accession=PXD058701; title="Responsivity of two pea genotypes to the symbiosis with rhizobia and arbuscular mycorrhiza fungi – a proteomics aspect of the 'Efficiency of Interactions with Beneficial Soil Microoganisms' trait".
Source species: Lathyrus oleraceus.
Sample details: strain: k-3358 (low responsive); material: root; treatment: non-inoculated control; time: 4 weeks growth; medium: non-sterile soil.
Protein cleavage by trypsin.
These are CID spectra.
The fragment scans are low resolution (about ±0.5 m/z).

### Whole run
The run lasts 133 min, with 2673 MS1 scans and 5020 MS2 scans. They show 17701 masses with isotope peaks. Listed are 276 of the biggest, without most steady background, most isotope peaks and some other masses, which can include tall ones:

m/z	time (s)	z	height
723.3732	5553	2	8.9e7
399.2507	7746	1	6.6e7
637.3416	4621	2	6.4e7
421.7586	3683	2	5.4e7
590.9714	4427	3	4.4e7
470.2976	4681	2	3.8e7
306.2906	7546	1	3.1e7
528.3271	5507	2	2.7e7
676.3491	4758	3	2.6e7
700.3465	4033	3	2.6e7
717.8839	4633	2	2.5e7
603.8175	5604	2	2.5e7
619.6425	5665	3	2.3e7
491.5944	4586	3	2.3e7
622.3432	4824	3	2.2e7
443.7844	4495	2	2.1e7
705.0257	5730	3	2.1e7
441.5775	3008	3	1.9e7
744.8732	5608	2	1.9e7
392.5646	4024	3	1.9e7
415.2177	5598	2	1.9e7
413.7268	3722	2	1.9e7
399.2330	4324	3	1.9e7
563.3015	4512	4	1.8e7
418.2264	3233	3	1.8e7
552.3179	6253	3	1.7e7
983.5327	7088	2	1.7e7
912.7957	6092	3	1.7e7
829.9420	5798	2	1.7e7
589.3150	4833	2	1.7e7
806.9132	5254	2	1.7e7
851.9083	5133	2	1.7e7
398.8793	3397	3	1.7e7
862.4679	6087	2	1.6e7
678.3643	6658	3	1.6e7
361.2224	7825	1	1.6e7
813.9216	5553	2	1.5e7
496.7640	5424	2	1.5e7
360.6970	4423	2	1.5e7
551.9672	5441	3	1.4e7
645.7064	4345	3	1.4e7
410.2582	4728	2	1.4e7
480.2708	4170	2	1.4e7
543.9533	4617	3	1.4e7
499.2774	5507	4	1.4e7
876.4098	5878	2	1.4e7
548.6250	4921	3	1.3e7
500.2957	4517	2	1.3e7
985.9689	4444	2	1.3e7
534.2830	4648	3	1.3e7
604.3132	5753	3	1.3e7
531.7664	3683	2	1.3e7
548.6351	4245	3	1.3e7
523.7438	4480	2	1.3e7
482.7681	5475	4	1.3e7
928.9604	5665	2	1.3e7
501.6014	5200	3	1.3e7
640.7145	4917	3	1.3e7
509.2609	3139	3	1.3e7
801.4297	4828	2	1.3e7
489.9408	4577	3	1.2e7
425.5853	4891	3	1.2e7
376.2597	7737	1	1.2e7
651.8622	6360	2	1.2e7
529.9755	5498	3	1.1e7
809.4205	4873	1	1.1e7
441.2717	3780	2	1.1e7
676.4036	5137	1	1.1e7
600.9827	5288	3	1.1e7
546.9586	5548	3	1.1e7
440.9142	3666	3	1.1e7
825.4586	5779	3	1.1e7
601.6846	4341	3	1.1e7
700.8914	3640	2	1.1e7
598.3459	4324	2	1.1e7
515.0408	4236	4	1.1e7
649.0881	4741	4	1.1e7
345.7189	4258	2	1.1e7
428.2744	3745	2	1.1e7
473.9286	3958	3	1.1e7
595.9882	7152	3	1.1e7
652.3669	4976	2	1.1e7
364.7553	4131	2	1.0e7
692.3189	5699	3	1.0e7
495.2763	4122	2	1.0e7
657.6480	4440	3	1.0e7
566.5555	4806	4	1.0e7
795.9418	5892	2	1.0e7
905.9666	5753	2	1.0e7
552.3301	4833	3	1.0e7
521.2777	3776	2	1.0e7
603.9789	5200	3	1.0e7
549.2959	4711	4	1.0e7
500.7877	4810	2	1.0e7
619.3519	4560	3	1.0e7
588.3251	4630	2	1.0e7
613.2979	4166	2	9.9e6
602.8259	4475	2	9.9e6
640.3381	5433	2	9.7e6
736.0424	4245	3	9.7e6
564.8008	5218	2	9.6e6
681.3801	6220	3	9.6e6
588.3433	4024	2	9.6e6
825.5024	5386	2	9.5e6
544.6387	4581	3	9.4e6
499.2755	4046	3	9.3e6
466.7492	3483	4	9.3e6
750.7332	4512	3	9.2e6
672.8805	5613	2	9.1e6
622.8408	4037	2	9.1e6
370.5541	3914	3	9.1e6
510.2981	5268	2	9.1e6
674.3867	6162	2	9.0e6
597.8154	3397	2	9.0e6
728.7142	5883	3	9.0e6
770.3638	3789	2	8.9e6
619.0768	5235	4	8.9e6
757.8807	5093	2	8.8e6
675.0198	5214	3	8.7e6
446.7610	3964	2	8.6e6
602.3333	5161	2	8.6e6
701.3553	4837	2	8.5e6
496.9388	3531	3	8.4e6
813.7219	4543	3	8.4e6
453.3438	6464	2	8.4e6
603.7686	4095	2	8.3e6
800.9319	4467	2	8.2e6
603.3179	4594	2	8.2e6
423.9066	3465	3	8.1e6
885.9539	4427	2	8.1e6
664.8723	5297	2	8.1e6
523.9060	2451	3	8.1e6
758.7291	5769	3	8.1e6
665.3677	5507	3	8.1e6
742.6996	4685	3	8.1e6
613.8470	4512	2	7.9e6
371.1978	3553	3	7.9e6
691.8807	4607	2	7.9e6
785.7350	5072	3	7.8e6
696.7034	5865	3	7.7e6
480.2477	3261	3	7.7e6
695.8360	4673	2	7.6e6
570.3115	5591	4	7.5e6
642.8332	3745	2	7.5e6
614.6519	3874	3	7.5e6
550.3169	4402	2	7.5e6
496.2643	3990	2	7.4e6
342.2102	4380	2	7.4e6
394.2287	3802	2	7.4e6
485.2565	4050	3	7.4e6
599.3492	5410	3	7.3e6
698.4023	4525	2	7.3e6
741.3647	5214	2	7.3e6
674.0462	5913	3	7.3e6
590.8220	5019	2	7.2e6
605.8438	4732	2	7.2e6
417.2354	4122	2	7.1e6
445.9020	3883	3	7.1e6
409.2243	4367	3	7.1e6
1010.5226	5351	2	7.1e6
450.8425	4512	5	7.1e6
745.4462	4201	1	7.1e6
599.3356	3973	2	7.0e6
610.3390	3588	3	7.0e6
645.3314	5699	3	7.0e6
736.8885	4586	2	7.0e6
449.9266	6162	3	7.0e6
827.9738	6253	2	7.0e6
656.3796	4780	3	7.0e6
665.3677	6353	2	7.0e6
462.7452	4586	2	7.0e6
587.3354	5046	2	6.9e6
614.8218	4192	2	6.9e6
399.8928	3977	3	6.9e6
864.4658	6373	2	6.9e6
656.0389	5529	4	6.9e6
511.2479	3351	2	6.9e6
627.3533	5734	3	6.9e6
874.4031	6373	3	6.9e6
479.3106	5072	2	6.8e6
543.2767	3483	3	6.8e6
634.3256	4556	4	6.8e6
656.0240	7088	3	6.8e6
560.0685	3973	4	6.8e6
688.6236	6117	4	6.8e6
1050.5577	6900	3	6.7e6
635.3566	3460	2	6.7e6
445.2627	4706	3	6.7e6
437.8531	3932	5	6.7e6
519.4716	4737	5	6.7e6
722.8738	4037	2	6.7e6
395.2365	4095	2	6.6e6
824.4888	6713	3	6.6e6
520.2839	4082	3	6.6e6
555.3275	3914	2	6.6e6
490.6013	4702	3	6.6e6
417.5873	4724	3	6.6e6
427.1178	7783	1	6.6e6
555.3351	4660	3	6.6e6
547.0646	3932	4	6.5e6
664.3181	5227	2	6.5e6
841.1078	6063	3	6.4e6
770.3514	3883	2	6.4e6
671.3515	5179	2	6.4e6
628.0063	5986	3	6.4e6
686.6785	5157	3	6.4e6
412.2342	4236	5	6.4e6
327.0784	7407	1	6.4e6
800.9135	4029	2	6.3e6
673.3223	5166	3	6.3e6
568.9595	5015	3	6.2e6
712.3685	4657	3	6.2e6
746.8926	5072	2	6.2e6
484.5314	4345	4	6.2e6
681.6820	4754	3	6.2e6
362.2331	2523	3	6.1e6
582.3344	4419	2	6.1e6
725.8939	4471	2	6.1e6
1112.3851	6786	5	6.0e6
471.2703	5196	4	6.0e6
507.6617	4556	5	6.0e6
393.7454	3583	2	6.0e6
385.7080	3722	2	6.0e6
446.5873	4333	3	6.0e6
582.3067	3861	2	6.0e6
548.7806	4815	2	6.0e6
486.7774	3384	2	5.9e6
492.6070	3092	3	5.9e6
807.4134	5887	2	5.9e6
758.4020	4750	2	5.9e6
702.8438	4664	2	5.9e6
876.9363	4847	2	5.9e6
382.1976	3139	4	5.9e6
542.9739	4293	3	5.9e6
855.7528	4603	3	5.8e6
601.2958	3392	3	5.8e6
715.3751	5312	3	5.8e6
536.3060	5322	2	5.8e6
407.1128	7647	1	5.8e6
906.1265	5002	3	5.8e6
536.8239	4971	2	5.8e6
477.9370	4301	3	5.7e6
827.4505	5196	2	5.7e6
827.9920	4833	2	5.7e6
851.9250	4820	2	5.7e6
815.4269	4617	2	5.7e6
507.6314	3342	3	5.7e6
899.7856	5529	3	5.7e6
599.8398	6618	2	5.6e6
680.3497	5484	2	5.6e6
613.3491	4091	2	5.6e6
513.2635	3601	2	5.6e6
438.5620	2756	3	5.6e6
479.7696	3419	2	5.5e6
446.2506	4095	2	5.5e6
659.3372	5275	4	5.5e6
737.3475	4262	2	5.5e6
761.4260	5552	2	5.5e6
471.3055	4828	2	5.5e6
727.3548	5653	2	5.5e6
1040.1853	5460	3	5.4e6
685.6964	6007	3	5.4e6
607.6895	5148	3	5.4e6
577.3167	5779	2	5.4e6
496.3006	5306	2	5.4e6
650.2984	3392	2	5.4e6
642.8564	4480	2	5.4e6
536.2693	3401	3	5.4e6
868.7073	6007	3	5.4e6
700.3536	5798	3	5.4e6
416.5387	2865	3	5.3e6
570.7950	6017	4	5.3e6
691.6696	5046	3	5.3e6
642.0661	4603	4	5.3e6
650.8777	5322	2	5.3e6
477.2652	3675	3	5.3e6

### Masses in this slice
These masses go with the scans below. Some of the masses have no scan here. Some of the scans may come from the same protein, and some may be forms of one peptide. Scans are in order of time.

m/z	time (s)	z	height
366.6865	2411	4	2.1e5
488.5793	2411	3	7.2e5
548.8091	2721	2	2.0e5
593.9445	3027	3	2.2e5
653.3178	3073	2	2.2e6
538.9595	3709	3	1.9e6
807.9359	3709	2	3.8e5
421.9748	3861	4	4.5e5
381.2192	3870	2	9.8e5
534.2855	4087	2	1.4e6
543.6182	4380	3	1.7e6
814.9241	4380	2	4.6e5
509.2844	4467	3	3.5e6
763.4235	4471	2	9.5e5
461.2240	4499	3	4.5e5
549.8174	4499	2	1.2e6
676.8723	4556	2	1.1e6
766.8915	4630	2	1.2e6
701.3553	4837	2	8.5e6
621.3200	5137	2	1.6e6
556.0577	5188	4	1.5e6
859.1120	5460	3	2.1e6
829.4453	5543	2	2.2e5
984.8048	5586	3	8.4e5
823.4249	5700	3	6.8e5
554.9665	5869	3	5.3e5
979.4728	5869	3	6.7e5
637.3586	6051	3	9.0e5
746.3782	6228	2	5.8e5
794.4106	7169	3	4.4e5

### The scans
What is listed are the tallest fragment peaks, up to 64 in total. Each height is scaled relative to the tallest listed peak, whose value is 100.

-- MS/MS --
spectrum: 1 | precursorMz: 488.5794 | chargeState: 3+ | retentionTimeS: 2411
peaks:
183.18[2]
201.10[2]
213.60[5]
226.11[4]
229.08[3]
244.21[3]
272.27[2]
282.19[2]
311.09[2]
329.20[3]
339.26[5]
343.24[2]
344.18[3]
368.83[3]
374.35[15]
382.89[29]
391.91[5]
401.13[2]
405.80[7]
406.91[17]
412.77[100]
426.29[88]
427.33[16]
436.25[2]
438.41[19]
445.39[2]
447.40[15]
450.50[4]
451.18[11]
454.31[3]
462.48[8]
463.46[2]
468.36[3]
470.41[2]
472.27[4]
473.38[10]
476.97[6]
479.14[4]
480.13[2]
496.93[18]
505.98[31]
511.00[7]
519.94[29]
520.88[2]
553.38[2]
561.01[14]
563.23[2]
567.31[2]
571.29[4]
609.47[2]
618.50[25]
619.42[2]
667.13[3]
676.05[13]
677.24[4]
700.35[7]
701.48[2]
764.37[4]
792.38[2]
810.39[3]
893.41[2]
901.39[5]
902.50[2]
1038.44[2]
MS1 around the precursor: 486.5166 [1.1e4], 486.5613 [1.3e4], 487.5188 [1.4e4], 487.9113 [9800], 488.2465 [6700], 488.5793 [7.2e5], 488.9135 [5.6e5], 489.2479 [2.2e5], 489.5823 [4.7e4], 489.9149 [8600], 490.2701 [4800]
Proposed sequence: LDDKVESGGHPGPR
Confidence in the match: 99%
Peak assignments: 213.60 is y4++, 229.08 is b2, 329.20 is y3, 339.26 is y7++, 344.18 is b3, 374.35 is y11+++ or y8-NH3++, 382.89 is y8++, 406.91 is y12-H2O+++ or y12-NH3+++, 412.77 is y12+++, 426.29 is y4, 427.33 is y4 iso1, 438.41 is y9-H2O++, 447.40 is y9++, 451.18 is b9++ or y13+++, 454.31 is b4-H2O, 472.27 is b4, 496.93 is y10++, 519.94 is b10++, 553.38 is b5-H2O, 561.01 is y11++, 563.23 is y5, 571.29 is b5, 618.50 is y12++, 676.05 is y13++, 700.35 is b6, 701.48 is b6 iso1, 764.37 is y8, 893.41 is y9, 901.39 is b9, 902.50 is b9 iso1, 1038.44 is b10

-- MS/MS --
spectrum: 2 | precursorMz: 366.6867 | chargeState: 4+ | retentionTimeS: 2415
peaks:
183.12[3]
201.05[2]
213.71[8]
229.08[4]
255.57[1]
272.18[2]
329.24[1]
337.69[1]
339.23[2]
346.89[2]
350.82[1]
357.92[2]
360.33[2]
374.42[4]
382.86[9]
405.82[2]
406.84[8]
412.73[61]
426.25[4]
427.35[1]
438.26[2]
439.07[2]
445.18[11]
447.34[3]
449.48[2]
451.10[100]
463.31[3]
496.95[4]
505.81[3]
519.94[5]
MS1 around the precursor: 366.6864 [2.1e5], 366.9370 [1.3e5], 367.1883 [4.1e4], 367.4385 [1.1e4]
The same neutral mass as scan 1, at another charge and at about the same time. Shared peaks include scan 1's b2, b10++, y4, y4++, y8++, y9++, y10++ and y12+++.
Proposed sequence: LDDKVESGGHPGPR
Confidence in the match: 99%
Peak assignments: 201.05 is a2, 213.71 is y4++, 229.08 is b2, 382.86 is y8++, 412.73 is y12+++, 426.25 is y4, 427.35 is y4 iso1, 445.18 is y13-H2O+++, 447.34 is y9++, 451.10 is b9++ or y13+++, 496.95 is y10++, 519.94 is b10++

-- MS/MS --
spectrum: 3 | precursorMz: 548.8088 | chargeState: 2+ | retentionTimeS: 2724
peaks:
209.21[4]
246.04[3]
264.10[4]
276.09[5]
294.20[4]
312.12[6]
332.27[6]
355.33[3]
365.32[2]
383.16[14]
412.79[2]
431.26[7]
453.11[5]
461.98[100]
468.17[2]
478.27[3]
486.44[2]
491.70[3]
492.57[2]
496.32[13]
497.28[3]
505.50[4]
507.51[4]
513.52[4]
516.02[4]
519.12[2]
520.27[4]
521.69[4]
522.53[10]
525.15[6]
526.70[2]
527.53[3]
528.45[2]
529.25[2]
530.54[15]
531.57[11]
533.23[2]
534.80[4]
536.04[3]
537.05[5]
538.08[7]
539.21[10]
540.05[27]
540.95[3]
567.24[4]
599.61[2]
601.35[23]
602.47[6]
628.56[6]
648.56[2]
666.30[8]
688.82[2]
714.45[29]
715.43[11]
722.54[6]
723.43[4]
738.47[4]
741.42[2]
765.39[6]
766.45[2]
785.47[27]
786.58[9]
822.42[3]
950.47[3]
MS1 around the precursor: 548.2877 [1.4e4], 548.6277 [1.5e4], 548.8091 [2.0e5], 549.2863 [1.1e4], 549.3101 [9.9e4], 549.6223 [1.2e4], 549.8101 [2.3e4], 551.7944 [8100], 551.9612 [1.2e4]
Proposed sequence: SSHAIAVVGQK
Confidence in the match: 99%
Peak assignments: 294.20 is b3-H2O, 312.12 is b3, 332.27 is y3, 383.16 is b4, 431.26 is y4, 461.98 is y9++, 478.27 is b5-H2O, 496.32 is b5, 497.28 is b5 iso1, 540.05 is precursor-H2O++, 567.24 is b6, 601.35 is y6, 602.47 is y6 iso1, 666.30 is b7, 714.45 is y7, 715.43 is y7 iso1, 765.39 is b8, 766.45 is b8 iso1, 785.47 is y8, 786.58 is y8 iso1, 822.42 is b9, 950.47 is b10

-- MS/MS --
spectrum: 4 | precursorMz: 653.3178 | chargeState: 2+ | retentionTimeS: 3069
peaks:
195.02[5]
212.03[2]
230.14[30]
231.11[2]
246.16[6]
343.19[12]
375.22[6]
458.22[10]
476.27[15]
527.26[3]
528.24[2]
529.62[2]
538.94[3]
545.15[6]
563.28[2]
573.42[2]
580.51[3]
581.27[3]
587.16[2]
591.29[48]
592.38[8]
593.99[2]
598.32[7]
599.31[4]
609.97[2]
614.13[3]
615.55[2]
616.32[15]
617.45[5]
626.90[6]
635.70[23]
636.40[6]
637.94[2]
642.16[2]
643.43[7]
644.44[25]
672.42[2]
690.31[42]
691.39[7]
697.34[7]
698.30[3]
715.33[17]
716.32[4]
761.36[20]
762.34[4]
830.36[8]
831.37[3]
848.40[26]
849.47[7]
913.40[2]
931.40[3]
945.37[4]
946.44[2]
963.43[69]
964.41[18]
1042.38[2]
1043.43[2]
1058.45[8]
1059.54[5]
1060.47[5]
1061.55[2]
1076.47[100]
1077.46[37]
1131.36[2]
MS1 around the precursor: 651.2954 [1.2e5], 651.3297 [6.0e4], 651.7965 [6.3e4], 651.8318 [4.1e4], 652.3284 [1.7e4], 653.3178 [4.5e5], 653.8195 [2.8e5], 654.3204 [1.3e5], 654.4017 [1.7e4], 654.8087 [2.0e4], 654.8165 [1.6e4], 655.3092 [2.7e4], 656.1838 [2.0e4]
Proposed sequence: TQIDSAVDTEAR
Confidence in the match: 99%
Peak assignments: 212.03 is b2-H2O, 230.14 is b2, 246.16 is y2, 343.19 is b3, 375.22 is y3, 458.22 is b4, 476.27 is y4, 527.26 is b5-H2O, 538.94 is y10++, 545.15 is b5, 591.29 is y5, 592.38 is y5 iso1, 598.32 is b6-H2O, 616.32 is b6, 617.45 is b6 iso1, 644.44 is precursor-H2O++, 672.42 is y6-H2O, 690.31 is y6, 691.39 is y6 iso1, 697.34 is b7-H2O, 715.33 is b7, 716.32 is b7 iso1, 761.36 is y7, 762.34 is y7 iso1, 830.36 is b8, 848.40 is y8, 849.47 is y8 iso1, 913.40 is b9-H2O, 931.40 is b9, 945.37 is y9-H2O, 963.43 is y9, 964.41 is y9 iso1, 1042.38 is b10-H2O, 1058.45 is y10-H2O, 1060.47 is b10, 1061.55 is b10 iso1, 1076.47 is y10, 1077.46 is y10 iso1, 1131.36 is b11

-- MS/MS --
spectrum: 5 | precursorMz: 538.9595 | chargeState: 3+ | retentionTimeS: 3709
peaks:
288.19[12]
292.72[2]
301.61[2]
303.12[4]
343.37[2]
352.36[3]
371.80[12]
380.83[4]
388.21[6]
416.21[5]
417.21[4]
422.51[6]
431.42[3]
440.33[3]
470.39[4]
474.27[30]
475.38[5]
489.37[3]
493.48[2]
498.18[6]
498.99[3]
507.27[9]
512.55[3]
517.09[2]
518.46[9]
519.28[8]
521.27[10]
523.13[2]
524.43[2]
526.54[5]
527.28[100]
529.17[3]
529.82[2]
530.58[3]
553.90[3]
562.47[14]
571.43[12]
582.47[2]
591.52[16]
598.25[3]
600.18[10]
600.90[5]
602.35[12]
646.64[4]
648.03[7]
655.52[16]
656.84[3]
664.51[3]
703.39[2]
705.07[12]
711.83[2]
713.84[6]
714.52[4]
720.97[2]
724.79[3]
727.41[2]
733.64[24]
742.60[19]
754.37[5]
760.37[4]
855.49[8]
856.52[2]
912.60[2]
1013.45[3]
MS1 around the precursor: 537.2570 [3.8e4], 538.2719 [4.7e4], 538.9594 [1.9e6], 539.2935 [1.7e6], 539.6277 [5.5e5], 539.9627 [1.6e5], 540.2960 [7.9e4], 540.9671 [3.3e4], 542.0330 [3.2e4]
Proposed sequence: MGNIKPLTGTQGEIR
Confidence in the match: 99%
Peak assignments: 288.19 is y2, 303.12 is b3, 371.80 is y7-H2O++, 380.83 is y7++, 416.21 is b4, 431.42 is y8++, 474.27 is y4, 475.38 is y4 iso1, 507.27 is b10++, 527.28 is b5-NH3 or y10-H2O++, 562.47 is b11-H2O++, 571.43 is b11++, 591.52 is y11-H2O++ or b12-NH3++, 600.18 is b12++ or y11++, 602.35 is y5, 655.52 is b13-H2O++, 656.84 is y12++, 664.51 is b13++, 703.39 is y6, 705.07 is y13-H2O++, 733.64 is y14-H2O++, 742.60 is y14++, 754.37 is b7, 760.37 is y7, 855.49 is b8, 856.52 is b8 iso1, 912.60 is b9

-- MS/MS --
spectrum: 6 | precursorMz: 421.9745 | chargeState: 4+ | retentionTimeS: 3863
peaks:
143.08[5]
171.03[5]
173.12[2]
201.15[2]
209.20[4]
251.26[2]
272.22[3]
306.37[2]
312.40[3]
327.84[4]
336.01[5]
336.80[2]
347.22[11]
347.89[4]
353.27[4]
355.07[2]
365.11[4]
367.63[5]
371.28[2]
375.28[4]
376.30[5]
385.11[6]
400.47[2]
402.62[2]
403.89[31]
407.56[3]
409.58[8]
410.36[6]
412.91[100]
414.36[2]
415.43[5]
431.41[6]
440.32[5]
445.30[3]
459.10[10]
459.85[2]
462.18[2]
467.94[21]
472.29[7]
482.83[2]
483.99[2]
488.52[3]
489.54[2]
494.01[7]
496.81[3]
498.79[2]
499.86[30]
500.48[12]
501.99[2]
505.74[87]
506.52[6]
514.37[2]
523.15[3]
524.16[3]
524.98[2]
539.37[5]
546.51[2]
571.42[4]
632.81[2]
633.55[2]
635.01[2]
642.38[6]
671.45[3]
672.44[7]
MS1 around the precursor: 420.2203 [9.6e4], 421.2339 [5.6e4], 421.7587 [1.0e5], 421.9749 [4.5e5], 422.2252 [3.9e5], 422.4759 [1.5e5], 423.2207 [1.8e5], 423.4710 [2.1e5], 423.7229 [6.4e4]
Proposed sequence: GLLHSDQQLFEGKGR
Confidence in the match: 90%
Peak assignments: 171.03 is b2, 347.22 is y6++, 403.89 is y7++, 459.10 is y8-H2O++ or y8-NH3++, 467.94 is y8++, 499.86 is y13-H2O+++, 505.74 is y13+++

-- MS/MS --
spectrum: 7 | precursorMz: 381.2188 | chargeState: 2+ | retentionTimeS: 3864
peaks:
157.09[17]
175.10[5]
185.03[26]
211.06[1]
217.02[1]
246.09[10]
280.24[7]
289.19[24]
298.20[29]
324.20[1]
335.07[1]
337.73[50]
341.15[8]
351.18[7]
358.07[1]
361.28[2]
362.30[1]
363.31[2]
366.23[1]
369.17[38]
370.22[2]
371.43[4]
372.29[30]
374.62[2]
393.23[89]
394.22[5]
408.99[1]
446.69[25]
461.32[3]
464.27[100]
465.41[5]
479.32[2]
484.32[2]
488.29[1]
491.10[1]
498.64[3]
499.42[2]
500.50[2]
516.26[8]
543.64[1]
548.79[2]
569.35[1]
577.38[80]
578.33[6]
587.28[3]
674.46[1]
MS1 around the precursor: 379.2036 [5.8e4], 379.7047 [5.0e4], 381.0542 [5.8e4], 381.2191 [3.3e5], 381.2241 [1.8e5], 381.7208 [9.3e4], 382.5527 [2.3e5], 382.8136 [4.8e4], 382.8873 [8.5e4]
Proposed sequence: SPLAFAR
Confidence in the match: 99%
Peak assignments: 157.09 is a2 or y1-H2O, 175.10 is y1, 185.03 is b2, 246.09 is y2, 280.24 is b3-H2O, 289.19 is y5++, 298.20 is b3, 337.73 is y6++, 341.15 is a4, 351.18 is b4-H2O, 369.17 is b4, 370.22 is b4 iso1, 372.29 is precursor-H2O++, 393.23 is y3, 394.22 is y3 iso1, 464.27 is y4, 465.41 is y4 iso1, 516.26 is b5, 577.38 is y5, 578.33 is y5 iso1, 587.28 is b6

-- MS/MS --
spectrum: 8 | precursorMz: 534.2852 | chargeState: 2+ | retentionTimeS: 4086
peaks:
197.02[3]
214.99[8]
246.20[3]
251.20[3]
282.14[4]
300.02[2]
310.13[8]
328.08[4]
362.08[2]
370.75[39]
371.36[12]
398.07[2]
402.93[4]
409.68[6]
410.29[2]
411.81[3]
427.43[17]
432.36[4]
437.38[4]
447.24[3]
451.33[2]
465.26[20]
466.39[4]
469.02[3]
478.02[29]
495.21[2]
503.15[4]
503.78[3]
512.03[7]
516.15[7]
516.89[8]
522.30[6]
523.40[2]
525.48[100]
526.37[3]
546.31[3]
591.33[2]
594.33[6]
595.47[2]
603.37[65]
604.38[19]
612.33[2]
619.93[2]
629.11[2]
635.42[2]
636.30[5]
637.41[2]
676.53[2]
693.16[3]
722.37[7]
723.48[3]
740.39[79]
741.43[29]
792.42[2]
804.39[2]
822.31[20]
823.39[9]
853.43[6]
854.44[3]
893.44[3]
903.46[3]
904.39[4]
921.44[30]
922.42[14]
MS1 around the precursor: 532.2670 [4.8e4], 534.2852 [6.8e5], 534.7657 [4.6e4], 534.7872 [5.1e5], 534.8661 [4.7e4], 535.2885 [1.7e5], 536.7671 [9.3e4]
Proposed sequence: [+42.0106]-ATLHGNWVK
Confidence in the match: 99%
Peak assignments: 197.02 is b2-H2O, 214.99 is b2, 246.20 is y2, 310.13 is b3-H2O, 328.08 is b3, 370.75 is y6++, 427.43 is y7++, 432.36 is y3, 447.24 is b4-H2O, 465.26 is b4, 466.39 is b4 iso1, 478.02 is y8++, 522.30 is b5, 523.40 is b5 iso1, 525.48 is precursor-H2O++, 546.31 is y4, 603.37 is y5, 604.38 is y5 iso1, 636.30 is b6, 637.41 is b6 iso1, 722.37 is y6-H2O, 723.48 is y6-H2O iso1, 740.39 is y6, 741.43 is y6 iso1, 804.39 is b7-H2O, 822.31 is b7, 823.39 is b7 iso1, 853.43 is y7, 854.44 is y7 iso1, 893.44 is a8, 903.46 is b8-H2O, 904.39 is b8-NH3, 921.44 is b8, 922.42 is b8 iso1

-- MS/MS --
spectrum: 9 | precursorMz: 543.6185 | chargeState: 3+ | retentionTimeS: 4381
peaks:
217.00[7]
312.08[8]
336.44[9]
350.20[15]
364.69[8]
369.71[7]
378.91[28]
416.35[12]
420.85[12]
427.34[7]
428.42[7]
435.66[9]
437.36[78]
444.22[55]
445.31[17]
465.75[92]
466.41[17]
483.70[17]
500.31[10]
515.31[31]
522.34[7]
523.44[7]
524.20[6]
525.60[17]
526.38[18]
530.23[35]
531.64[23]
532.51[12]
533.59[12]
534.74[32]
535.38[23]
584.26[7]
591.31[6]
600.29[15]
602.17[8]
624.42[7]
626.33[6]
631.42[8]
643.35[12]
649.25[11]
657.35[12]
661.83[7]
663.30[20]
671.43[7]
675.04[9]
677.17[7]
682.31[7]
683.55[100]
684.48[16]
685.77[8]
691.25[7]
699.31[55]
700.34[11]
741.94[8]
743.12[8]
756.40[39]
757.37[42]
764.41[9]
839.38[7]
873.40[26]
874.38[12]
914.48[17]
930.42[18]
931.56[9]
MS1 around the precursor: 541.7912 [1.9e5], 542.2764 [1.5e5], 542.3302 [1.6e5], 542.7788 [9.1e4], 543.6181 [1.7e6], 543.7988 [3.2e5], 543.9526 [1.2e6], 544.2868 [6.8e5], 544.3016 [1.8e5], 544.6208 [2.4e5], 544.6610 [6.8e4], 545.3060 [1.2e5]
Proposed sequence: ARSEVGVGPINWDTK
Confidence in the match: 99%
Peak assignments: 350.20 is b7++, 369.71 is b8-H2O++, 378.91 is b8++, 427.34 is b9++, 437.36 is y7++, 444.22 is b4, 445.31 is b4 iso1, 465.75 is y8++, 483.70 is b10++, 515.31 is y9++, 584.26 is y11-H2O++, 600.29 is b6, 663.30 is y5, 691.25 is b13++, 699.31 is b7, 700.34 is b7 iso1, 741.94 is b14++, 756.40 is b8, 873.40 is y7, 874.38 is y7 iso1, 930.42 is y8, 931.56 is y8 iso1

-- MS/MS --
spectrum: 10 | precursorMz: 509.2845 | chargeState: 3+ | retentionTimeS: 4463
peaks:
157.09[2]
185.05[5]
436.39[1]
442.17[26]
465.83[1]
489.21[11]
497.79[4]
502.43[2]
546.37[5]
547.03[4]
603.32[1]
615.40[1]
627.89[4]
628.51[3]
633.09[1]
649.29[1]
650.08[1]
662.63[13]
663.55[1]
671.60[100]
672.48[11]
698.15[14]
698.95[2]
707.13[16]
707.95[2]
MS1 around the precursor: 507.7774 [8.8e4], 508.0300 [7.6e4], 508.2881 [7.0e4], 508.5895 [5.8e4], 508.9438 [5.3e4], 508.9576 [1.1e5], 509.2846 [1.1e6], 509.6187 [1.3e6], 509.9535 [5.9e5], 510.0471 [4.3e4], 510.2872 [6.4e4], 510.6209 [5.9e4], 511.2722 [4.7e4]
Proposed sequence: LASYAQNYINKLK
Confidence in the match: 99%
Peak assignments: 185.05 is b2, 442.17 is y11-H2O+++, 489.21 is b5-NH3, 546.37 is y9++, 627.89 is y10++, 662.63 is y11-H2O++, 671.60 is y11++, 698.15 is y12-H2O++, 707.13 is y12++

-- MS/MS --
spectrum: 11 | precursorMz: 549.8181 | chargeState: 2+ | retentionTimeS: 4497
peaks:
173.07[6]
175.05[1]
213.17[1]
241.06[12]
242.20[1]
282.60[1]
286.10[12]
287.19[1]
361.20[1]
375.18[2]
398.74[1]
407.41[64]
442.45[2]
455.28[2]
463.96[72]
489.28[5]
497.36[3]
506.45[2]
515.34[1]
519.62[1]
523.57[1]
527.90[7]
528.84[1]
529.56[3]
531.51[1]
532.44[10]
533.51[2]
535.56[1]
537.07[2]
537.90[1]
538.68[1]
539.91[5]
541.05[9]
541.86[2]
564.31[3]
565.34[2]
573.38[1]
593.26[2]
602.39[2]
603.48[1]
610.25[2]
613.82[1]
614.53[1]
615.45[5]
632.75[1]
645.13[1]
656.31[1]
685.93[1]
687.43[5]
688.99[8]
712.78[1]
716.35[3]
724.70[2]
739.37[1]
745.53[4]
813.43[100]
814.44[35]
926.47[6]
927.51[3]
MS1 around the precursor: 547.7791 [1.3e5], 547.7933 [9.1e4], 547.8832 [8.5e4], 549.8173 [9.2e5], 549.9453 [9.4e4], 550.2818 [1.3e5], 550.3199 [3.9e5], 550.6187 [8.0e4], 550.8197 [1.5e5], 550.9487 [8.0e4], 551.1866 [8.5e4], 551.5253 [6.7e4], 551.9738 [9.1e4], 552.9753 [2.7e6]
Proposed sequence: TALPNINSIR
Confidence in the match: 99%
Peak assignments: 173.07 is b2, 286.10 is b3, 375.18 is y3, 407.41 is y7++, 463.96 is y8++, 489.28 is y4, 497.36 is b5, 541.05 is precursor-H2O++, 610.25 is b6, 716.35 is y6, 813.43 is y7, 814.44 is y7 iso1, 926.47 is y8, 927.51 is y8 iso1

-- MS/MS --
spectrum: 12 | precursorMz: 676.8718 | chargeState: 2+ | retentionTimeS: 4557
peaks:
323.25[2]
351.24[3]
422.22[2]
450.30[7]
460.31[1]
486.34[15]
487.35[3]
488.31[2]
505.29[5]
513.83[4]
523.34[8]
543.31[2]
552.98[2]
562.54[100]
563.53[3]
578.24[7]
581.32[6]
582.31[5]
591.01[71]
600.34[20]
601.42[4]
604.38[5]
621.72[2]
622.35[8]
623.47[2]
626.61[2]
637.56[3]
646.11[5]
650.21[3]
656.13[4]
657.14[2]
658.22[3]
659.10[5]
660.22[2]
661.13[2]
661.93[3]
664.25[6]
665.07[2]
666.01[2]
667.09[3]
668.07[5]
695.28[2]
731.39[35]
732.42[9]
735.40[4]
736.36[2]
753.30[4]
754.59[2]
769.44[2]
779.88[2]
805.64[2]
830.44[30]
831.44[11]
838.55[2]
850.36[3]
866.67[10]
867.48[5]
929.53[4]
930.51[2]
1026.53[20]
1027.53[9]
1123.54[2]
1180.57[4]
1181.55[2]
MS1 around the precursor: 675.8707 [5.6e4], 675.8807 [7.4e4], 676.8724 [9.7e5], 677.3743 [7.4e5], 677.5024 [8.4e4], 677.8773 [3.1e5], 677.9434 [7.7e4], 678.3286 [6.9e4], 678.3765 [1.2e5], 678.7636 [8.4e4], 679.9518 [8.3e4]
Proposed sequence: TAGPPVVMNPITR
Confidence in the match: 99%
Peak assignments: 486.34 is y4, 487.35 is y4 iso1, 505.29 is b6-H2O, 513.83 is y9++, 523.34 is b6, 562.54 is y10++, 591.01 is y11++, 600.34 is y5, 601.42 is y5 iso1, 604.38 is b7-H2O, 622.35 is b7, 623.47 is b7 iso1, 731.39 is y6, 732.42 is y6 iso1, 735.40 is b8-H2O, 736.36 is b8-H2O iso1, 753.30 is b8, 830.44 is y7, 831.44 is y7 iso1, 850.36 is b9-NH3, 867.48 is b9, 929.53 is y8, 930.51 is y8 iso1, 1026.53 is y9, 1027.53 is y9 iso1, 1123.54 is y10, 1180.57 is y11, 1181.55 is y11 iso1

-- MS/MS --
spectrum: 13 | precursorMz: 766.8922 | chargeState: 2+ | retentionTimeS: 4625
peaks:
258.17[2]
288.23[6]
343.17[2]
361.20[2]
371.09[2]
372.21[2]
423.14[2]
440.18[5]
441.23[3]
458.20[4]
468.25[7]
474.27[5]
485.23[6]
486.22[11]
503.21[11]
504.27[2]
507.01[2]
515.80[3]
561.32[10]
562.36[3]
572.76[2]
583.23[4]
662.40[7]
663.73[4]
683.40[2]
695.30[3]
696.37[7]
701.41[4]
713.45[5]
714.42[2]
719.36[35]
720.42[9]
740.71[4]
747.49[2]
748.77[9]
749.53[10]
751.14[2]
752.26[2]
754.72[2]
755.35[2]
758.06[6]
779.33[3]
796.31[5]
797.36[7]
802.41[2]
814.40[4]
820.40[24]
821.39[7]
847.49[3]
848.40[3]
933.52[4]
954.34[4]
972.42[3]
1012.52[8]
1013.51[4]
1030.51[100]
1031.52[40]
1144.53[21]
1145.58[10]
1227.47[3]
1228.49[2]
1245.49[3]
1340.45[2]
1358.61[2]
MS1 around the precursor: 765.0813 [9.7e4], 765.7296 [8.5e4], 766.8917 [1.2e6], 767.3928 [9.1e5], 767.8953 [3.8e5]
Proposed sequence: MGSLNPLTGTSGEIR
Confidence in the match: 99%
Peak assignments: 258.17 is b3-H2O, 288.23 is y2, 361.20 is a4, 371.09 is b4-H2O, 474.27 is y4, 485.23 is b5-H2O, 486.22 is b5-NH3, 503.21 is b5, 504.27 is b5 iso1, 515.80 is y10++, 561.32 is y5, 562.36 is y5 iso1, 583.23 is b6-NH3, 662.40 is y6, 695.30 is b7-H2O, 696.37 is b7-NH3, 713.45 is b7, 714.42 is b7 iso1, 719.36 is y7, 720.42 is y7 iso1, 758.06 is precursor-H2O++, 796.31 is b8-H2O, 797.36 is b8-NH3, 802.41 is y8-H2O, 814.40 is b8, 820.40 is y8, 821.39 is y8 iso1, 933.52 is y9, 972.42 is b10, 1012.52 is y10-H2O, 1030.51 is y10, 1031.52 is y10 iso1, 1144.53 is y11, 1145.58 is y11 iso1, 1227.47 is b13-H2O, 1245.49 is b13, 1358.61 is b14

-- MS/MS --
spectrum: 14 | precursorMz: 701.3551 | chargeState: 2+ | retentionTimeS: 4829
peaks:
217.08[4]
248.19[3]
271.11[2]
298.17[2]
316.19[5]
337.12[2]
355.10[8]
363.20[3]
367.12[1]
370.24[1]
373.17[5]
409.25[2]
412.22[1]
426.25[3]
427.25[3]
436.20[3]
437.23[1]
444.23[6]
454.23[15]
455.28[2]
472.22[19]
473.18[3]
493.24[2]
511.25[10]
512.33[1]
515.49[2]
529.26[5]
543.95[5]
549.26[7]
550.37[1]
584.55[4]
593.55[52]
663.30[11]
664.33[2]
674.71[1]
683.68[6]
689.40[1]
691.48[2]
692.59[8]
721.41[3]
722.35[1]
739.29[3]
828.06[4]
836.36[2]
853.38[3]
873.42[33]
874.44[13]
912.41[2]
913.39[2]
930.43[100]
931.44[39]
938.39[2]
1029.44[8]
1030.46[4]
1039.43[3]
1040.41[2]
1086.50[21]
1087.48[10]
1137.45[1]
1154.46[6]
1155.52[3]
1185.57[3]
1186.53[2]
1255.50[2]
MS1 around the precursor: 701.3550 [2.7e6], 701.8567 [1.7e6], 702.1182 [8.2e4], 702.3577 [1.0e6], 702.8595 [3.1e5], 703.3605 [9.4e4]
Relative to scan 9, this peptide measures about 227.14 Da lighter. Recurring here: scan 9's y5, y7, y8 and y9++. Moved by the same mass: scan 9's b4 to 217.08 (b2 here), b6 to 373.17 (b4 here), b7 to 472.22 (b5 here), b8 to 529.26 (b6 here).
Proposed sequence: SEVGVGPINWDTK
Confidence in the match: 99%
Peak assignments: 217.08 is b2, 248.19 is y2, 298.17 is b3-H2O, 316.19 is b3, 355.10 is b4-H2O, 363.20 is y3, 373.17 is b4, 444.23 is a5, 454.23 is b5-H2O, 455.28 is b5-H2O iso1, 472.22 is b5, 473.18 is b5 iso1, 511.25 is b6-H2O, 512.33 is b6-H2O iso1, 515.49 is y9++, 529.26 is b6, 543.95 is y10++, 549.26 is y4, 550.37 is y4 iso1, 593.55 is y11++, 663.30 is y5, 664.33 is y5 iso1, 721.41 is b8-H2O, 722.35 is b8-H2O iso1, 739.29 is b8, 836.36 is b9-NH3, 853.38 is b9, 873.42 is y7, 874.44 is y7 iso1, 912.41 is y8-H2O, 930.43 is y8, 931.44 is y8 iso1, 1029.44 is y9, 1030.46 is y9 iso1, 1039.43 is b10, 1040.41 is b10 iso1, 1086.50 is y10, 1087.48 is y10 iso1, 1154.46 is b11, 1155.52 is b11 iso1, 1185.57 is y11, 1186.53 is y11 iso1

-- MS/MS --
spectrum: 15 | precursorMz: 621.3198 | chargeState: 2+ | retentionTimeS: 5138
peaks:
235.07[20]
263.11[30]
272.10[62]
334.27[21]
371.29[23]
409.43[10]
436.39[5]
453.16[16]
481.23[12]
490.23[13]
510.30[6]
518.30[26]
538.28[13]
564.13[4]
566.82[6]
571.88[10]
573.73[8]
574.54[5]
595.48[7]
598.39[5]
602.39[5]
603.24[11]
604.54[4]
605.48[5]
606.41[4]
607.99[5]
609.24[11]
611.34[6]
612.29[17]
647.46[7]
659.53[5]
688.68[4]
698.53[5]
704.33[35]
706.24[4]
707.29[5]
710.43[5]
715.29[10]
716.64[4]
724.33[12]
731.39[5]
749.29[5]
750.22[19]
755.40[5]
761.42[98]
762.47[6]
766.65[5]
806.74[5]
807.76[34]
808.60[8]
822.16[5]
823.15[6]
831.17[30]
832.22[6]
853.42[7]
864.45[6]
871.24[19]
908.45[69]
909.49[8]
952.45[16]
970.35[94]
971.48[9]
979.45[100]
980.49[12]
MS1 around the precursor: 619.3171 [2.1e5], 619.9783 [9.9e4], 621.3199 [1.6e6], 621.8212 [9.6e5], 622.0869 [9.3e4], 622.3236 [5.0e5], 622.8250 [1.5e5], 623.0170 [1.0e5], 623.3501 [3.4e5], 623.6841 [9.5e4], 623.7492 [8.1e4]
Proposed sequence: VYAFGGEFVPR
Confidence in the match: 99%
Peak assignments: 235.07 is a2, 263.11 is b2, 272.10 is y2, 334.27 is b3, 371.29 is y3, 453.16 is a4, 481.23 is b4, 490.23 is y9++, 510.30 is a5, 518.30 is y4, 538.28 is b5, 571.88 is y10++, 612.29 is precursor-H2O++, 647.46 is y5, 704.33 is y6, 706.24 is b7-H2O, 724.33 is b7, 761.42 is y7, 762.47 is y7 iso1, 853.42 is b8-H2O, 871.24 is b8, 908.45 is y8, 909.49 is y8 iso1, 952.45 is b9-H2O, 970.35 is b9, 971.48 is b9 iso1, 979.45 is y9, 980.49 is y9 iso1

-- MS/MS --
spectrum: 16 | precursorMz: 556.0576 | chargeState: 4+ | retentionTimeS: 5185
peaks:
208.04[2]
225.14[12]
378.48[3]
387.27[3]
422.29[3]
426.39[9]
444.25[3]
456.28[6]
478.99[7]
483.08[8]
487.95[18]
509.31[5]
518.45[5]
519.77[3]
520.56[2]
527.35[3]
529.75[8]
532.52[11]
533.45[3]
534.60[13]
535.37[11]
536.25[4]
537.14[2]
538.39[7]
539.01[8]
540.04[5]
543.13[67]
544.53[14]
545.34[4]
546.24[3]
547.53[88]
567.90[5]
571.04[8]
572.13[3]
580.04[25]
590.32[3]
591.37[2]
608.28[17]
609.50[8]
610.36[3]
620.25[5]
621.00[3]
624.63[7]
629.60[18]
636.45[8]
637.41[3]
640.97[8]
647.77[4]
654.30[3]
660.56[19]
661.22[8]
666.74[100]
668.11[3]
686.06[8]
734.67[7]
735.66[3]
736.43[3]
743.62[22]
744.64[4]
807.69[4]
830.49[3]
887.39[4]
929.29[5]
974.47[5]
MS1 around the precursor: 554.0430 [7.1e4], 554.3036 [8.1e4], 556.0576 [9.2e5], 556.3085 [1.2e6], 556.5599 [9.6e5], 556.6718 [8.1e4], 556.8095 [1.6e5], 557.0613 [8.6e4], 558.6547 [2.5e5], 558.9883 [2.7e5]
Proposed sequence: SHGLNVKDLVALSGGHTIGFAK
Confidence in the match: 99%
Peak assignments: 225.14 is b2, 422.29 is y4, 426.39 is b8++, 487.95 is y10++, 509.31 is b5, 529.75 is b16+++, 532.52 is b10++, 544.53 is y11++, 567.90 is b11++, 571.04 is y12-H2O++, 580.04 is y12++, 590.32 is b6-H2O, 608.28 is b6, 624.63 is b12++, 629.60 is y13++, 636.45 is y6, 637.41 is y6 iso1, 666.74 is y20+++, 686.06 is y14++, 743.62 is y15++, 807.69 is y16++, 830.49 is y8, 887.39 is y9, 929.29 is b19++, 974.47 is y10

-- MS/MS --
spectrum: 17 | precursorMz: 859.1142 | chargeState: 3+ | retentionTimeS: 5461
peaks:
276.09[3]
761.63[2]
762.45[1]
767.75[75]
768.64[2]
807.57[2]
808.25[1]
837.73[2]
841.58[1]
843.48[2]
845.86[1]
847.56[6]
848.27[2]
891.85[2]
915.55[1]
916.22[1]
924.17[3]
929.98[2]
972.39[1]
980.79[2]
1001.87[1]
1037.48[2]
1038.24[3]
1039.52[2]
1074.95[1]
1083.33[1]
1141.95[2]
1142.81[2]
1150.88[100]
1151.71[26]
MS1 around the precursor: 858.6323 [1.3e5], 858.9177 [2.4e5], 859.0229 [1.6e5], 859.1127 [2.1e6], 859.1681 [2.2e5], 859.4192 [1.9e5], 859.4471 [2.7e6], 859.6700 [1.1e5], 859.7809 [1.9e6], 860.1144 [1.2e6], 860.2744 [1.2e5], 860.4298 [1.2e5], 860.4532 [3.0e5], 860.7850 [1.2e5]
Proposed sequence: FQPENLQQNQTIFDKVNELAAK
Confidence in the match: 60%
Peak assignments: 276.09 is b2, 767.75 is y20+++, 924.17 is y16++, 1150.88 is y20++

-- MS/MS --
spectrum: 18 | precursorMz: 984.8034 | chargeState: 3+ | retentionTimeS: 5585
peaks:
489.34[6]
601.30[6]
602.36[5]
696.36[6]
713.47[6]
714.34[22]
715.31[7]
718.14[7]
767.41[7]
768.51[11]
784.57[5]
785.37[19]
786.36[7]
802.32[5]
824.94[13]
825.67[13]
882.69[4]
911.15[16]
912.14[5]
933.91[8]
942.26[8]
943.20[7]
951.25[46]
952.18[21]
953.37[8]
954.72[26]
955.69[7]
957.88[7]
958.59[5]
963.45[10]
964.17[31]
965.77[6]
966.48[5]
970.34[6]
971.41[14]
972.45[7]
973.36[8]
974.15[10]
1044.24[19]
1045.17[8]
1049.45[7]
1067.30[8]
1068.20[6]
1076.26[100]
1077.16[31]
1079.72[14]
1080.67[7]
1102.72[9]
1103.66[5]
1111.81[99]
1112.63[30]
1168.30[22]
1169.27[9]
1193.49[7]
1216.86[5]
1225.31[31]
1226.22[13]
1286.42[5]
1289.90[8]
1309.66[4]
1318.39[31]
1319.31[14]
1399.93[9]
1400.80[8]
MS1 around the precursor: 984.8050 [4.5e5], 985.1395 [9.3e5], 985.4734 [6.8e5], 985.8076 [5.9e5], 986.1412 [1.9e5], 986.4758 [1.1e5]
Proposed sequence: GPYGENLAWGSGDITGTGAVNM[+15.9949]WIGEKR
Confidence in the match: 95%
Peak assignments: 489.34 is y4, 714.34 is b7-NH3, 715.31 is b7-NH3 iso1, 768.51 is y14++, 785.37 is b8-NH3, 786.36 is b8-NH3 iso1, 802.32 is b8, 824.94 is y15++, 882.69 is y16++, 911.15 is y17++, 954.72 is y18++, 971.41 is b9-NH3, 972.45 is b9-NH3 iso1, 974.15 is y19-H2O++, 1049.45 is y8, 1076.26 is y20++, 1102.72 is y21-H2O++, 1111.81 is y21++, 1168.30 is y22++, 1225.31 is y23++, 1289.90 is y24++, 1318.39 is y25++, 1399.93 is y26++

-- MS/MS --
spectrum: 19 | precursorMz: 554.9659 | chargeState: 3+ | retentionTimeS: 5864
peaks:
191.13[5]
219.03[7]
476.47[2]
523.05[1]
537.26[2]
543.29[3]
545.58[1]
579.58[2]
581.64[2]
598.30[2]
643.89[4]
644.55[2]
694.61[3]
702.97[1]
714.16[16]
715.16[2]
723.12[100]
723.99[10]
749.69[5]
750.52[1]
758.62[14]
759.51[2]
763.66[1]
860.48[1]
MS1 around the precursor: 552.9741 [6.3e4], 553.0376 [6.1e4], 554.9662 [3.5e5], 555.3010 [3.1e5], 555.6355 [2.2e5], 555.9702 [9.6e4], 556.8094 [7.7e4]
Proposed sequence: FAGTEILAYVSQVHK
Confidence in the match: 99%
Peak assignments: 191.13 is a2, 219.03 is b2, 643.89 is y11++, 694.61 is y12++, 714.16 is y13-H2O++, 723.12 is y13++, 758.62 is y14++, 860.48 is y7

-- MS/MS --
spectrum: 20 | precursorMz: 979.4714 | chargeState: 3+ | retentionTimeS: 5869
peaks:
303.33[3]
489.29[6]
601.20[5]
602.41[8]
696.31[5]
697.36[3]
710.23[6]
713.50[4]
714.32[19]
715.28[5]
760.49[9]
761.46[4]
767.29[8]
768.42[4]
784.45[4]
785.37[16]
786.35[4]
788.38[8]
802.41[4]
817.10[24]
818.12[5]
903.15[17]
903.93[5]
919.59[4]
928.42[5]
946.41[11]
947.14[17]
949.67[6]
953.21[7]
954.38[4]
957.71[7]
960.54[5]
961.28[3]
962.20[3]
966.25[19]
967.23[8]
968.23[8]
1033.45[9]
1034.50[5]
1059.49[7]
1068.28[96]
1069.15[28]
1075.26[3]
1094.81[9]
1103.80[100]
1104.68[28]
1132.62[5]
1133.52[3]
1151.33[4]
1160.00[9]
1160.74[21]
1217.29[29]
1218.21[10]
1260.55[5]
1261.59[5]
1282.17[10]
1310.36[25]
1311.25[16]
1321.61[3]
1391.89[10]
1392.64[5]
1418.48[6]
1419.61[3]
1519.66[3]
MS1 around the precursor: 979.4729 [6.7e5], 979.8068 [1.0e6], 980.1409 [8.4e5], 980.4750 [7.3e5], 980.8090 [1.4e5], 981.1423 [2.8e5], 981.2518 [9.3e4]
Against scan 18, this peptide measures about 16.00 Da lighter. Recurring here: scan 18's b8 and y4. Shifted by that mass, divided by the ion's charge: scan 18's y8 to 1033.45, y14++ to 760.49, y15++ to 817.10, y18++ to 946.41, y20++ to 1068.28.
Proposed sequence: GPYGENLAWGSGDITGTGAVNMWIGEKR
Confidence in the match: 99%
Peak assignments: 303.33 is y2, 489.29 is y4, 601.20 is b6-NH3, 602.41 is y5, 714.32 is b7-NH3, 715.28 is b7-NH3 iso1, 760.49 is y14++, 784.45 is b8-H2O, 785.37 is b8-NH3, 786.35 is b8-NH3 iso1, 802.41 is b8, 817.10 is y15++, 903.15 is y17++ or b19++, 919.59 is y7, 946.41 is y18++, 966.25 is y19-H2O++, 1033.45 is y8, 1034.50 is y8 iso1, 1068.28 is y20++, 1075.26 is b22++, 1094.81 is y21-H2O++, 1103.80 is y21++, 1160.00 is y22++, 1217.29 is y23++, 1260.55 is y11, 1261.59 is y11 iso1, 1310.36 is y25++, 1391.89 is y26++, 1519.66 is y14

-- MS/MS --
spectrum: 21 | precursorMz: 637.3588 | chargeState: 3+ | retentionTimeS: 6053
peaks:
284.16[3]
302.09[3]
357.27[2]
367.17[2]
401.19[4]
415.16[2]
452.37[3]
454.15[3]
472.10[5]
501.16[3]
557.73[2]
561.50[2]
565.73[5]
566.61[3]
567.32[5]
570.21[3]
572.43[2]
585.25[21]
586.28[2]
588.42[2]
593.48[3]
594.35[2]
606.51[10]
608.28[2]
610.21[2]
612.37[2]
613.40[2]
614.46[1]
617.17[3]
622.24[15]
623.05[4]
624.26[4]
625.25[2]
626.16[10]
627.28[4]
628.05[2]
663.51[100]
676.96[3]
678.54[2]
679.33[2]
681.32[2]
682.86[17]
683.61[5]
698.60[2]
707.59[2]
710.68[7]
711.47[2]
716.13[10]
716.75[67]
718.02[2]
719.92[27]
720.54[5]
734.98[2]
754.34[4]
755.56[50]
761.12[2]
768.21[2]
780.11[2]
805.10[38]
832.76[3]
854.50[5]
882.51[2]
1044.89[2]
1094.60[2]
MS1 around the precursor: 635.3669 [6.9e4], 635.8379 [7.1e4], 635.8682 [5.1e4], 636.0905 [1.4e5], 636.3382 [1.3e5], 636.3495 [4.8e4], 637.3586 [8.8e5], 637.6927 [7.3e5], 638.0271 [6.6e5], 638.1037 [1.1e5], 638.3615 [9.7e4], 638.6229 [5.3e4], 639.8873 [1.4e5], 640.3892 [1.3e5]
Proposed sequence: DSVVALGGPSWIVQLGRR
Confidence in the match: 90%
Peak assignments: 284.16 is b3-H2O, 302.09 is b3, 401.19 is b4, 454.15 is b5-H2O, 472.10 is b5, 501.16 is y4, 567.32 is b6-H2O, 585.25 is b6, 586.28 is b6 iso1, 606.51 is y10++, 626.16 is y11-H2O++ or y11-NH3++, 663.51 is y12++, 681.32 is b8-H2O, 719.92 is y13++, 755.56 is y14++, 805.10 is y15++, 854.50 is y16++

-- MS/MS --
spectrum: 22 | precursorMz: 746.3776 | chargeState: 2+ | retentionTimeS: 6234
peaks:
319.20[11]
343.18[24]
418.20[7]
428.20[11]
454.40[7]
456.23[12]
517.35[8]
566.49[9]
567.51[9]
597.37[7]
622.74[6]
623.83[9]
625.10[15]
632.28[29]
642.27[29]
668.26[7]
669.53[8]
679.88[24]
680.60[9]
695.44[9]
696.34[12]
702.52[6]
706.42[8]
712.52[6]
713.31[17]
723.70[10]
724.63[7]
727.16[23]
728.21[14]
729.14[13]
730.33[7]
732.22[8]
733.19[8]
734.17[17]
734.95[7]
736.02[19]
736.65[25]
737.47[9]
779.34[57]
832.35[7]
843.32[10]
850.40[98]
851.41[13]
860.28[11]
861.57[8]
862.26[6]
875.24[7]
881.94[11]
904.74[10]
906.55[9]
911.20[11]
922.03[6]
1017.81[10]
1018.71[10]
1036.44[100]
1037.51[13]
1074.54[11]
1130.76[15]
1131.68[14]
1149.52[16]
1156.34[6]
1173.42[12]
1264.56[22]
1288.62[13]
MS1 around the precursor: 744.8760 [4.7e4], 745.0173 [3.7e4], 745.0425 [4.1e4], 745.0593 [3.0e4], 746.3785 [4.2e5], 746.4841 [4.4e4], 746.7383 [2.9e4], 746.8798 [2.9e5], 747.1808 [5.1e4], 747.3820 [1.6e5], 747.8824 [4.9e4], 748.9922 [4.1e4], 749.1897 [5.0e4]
Proposed sequence: LNDLWAFDVVDGK
Confidence in the match: 99%
Peak assignments: 319.20 is y3, 343.18 is b3, 418.20 is y4, 428.20 is a4, 456.23 is b4, 517.35 is y5, 632.28 is y6, 642.27 is b5, 696.34 is b6-NH3, 713.31 is b6, 779.34 is y7, 843.32 is b7-NH3, 850.40 is y8, 851.41 is y8 iso1, 860.28 is b7, 1036.44 is y9, 1037.51 is y9 iso1, 1074.54 is b9, 1149.52 is y10, 1173.42 is b10, 1264.56 is y11, 1288.62 is b11

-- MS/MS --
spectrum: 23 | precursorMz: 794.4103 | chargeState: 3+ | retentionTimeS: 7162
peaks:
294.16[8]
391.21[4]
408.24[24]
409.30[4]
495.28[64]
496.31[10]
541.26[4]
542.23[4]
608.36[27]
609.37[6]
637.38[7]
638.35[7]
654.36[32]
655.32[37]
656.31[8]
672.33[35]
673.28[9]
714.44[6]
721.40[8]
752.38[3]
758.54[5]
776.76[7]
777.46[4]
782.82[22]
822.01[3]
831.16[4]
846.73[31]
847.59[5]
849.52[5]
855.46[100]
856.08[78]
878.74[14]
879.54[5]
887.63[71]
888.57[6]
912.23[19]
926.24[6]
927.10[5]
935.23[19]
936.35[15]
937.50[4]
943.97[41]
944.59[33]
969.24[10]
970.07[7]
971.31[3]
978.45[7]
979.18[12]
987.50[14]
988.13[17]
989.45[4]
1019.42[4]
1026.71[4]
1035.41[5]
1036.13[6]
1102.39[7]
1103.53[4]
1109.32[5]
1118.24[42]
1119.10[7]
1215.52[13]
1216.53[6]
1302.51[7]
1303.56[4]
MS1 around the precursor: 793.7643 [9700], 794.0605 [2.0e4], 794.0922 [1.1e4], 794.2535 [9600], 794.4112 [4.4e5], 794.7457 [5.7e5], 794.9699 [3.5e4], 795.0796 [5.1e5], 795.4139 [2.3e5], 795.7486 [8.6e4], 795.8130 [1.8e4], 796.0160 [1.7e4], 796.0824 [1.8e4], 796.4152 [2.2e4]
Proposed sequence: SAANTNLPPPTFSFSQLISNFK
Confidence in the match: 99%
Peak assignments: 294.16 is y2, 391.21 is y3-NH3, 408.24 is y3, 409.30 is y3 iso1, 495.28 is y4, 496.31 is y4 iso1, 541.26 is b6-H2O, 608.36 is y5, 609.37 is y5 iso1, 654.36 is b7-H2O, 655.32 is b7-NH3, 656.31 is b7-NH3 iso1, 672.33 is b7, 673.28 is b7 iso1, 714.44 is b14-H2O++, 721.40 is y6, 752.38 is b8-NH3, 822.01 is b16-H2O++, 831.16 is b16++, 849.52 is y7, 855.46 is y15++, 878.74 is b17-H2O++, 887.63 is b17++, 912.23 is y16++, 935.23 is b18-H2O++, 943.97 is b18++, 969.24 is y17++, 987.50 is b19++, 1118.24 is b21++

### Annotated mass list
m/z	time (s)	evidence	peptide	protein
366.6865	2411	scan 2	LDDKVESGGHPGPR	Nitrile-specifier protein 5 (A0A9D4YJB3)
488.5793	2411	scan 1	LDDKVESGGHPGPR	Nitrile-specifier protein 5 (A0A9D4YJB3)
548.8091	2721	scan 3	SSHAIAVVGQK	Nitrile-specifier protein 5 (A0A9D4YJB3)
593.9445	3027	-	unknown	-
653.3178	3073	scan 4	TQIDSAVDTEAR	Peroxidase (A0A9D5AYR9)
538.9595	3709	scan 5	MGNIKPLTGTQGEIR	Peroxidase (A0A9D4Y8U0)
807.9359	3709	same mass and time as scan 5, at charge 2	MGNIKPLTGTQGEIR	Peroxidase (A0A9D4Y8U0)
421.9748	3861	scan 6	GLLHSDQQLFEGKGR	Peroxidase (A0A9D4Y8U0)
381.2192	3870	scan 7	SPLAFAR	Peroxidase (A0A9D4Y8U0)
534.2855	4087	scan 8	[+42.0106]-ATLHGNWVK	Nitrile-specifier protein 5 (A0A9D4YJB3)
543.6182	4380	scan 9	ARSEVGVGPINWDTK	Proteinase B (A0A9D5BMS9)
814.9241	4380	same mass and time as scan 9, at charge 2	ARSEVGVGPINWDTK	Proteinase B (A0A9D5BMS9)
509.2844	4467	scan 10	LASYAQNYINKLK	Proteinase B (A0A9D5BMS9)
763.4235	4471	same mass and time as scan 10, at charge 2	LASYAQNYINKLK	Proteinase B (A0A9D5BMS9)
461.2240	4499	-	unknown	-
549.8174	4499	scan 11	TALPNINSIR	Peroxidase (A0A9D4Y8U0)
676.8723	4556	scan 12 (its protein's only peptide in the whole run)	TAGPPVVMNPITR	Uncharacterized protein (A0A9D5B1X2) (rests on one peptide)
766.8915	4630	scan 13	MGSLNPLTGTSGEIR	Peroxidase (A0A9D5AYR9)
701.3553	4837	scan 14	SEVGVGPINWDTK	Proteinase B (A0A9D5BMS9)
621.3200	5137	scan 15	VYAFGGEFVPR	Nitrile-specifier protein 5 (A0A9D4YJB3)
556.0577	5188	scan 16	SHGLNVKDLVALSGGHTIGFAK	Peroxidase (A0A9D4Y8U0)
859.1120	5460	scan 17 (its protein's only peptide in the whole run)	FQPENLQQNQTIFDKVNELAAK (uncertain)	NADP-dependent oxidoreductase domain-containing protein (A0A9D5B148), if the peptide is right (rests on one peptide)
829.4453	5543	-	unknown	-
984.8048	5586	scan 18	GPYGENLAWGSGDITGTGAVNM[+15.9949]WIGEKR	Proteinase B (A0A9D5BMS9)
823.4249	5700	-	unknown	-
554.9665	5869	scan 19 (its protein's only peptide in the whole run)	FAGTEILAYVSQVHK	Chorismate synthase (A0A9D5A8Z2) (rests on one peptide)
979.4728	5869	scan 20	GPYGENLAWGSGDITGTGAVNMWIGEKR	Proteinase B (A0A9D5BMS9)
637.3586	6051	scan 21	DSVVALGGPSWIVQLGRR	Peroxidase (A0A9D5AYR9)
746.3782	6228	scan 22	LNDLWAFDVVDGK	Nitrile-specifier protein 5 (A0A9D4YJB3)
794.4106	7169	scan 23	SAANTNLPPPTFSFSQLISNFK	Peroxidase (A0A9D4Y8U0)

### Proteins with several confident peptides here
- Scans 1, 2, 3, 8, 15 and 22: 5 peptides of Nitrile-specifier protein 5 (KIW84_010205, A0A9D4YJB3). These scans cover residues 2-10, 22-43, 148-160 and 272-285 of its 325 residues.
- Scans 4, 13 and 21: 3 peptides of Peroxidase (KIW84_033999, A0A9D5AYR9). These scans cover residues 41-52, 128-145 and 294-308 of its 315 residues.
- Scans 5, 6, 7, 11, 16 and 23: 6 peptides of Peroxidase (KIW84_021667, A0A9D4Y8U0). These scans cover residues 113-122, 182-225, 283-297, 309-315 and 324-338 of its 345 residues.
- Scans 9, 10, 14, 18 and 20: 4 peptides of Proteinase B (KIW84_014330, A0A9D5BMS9). These scans cover residues 73-100 and 110-137 of its 213 residues.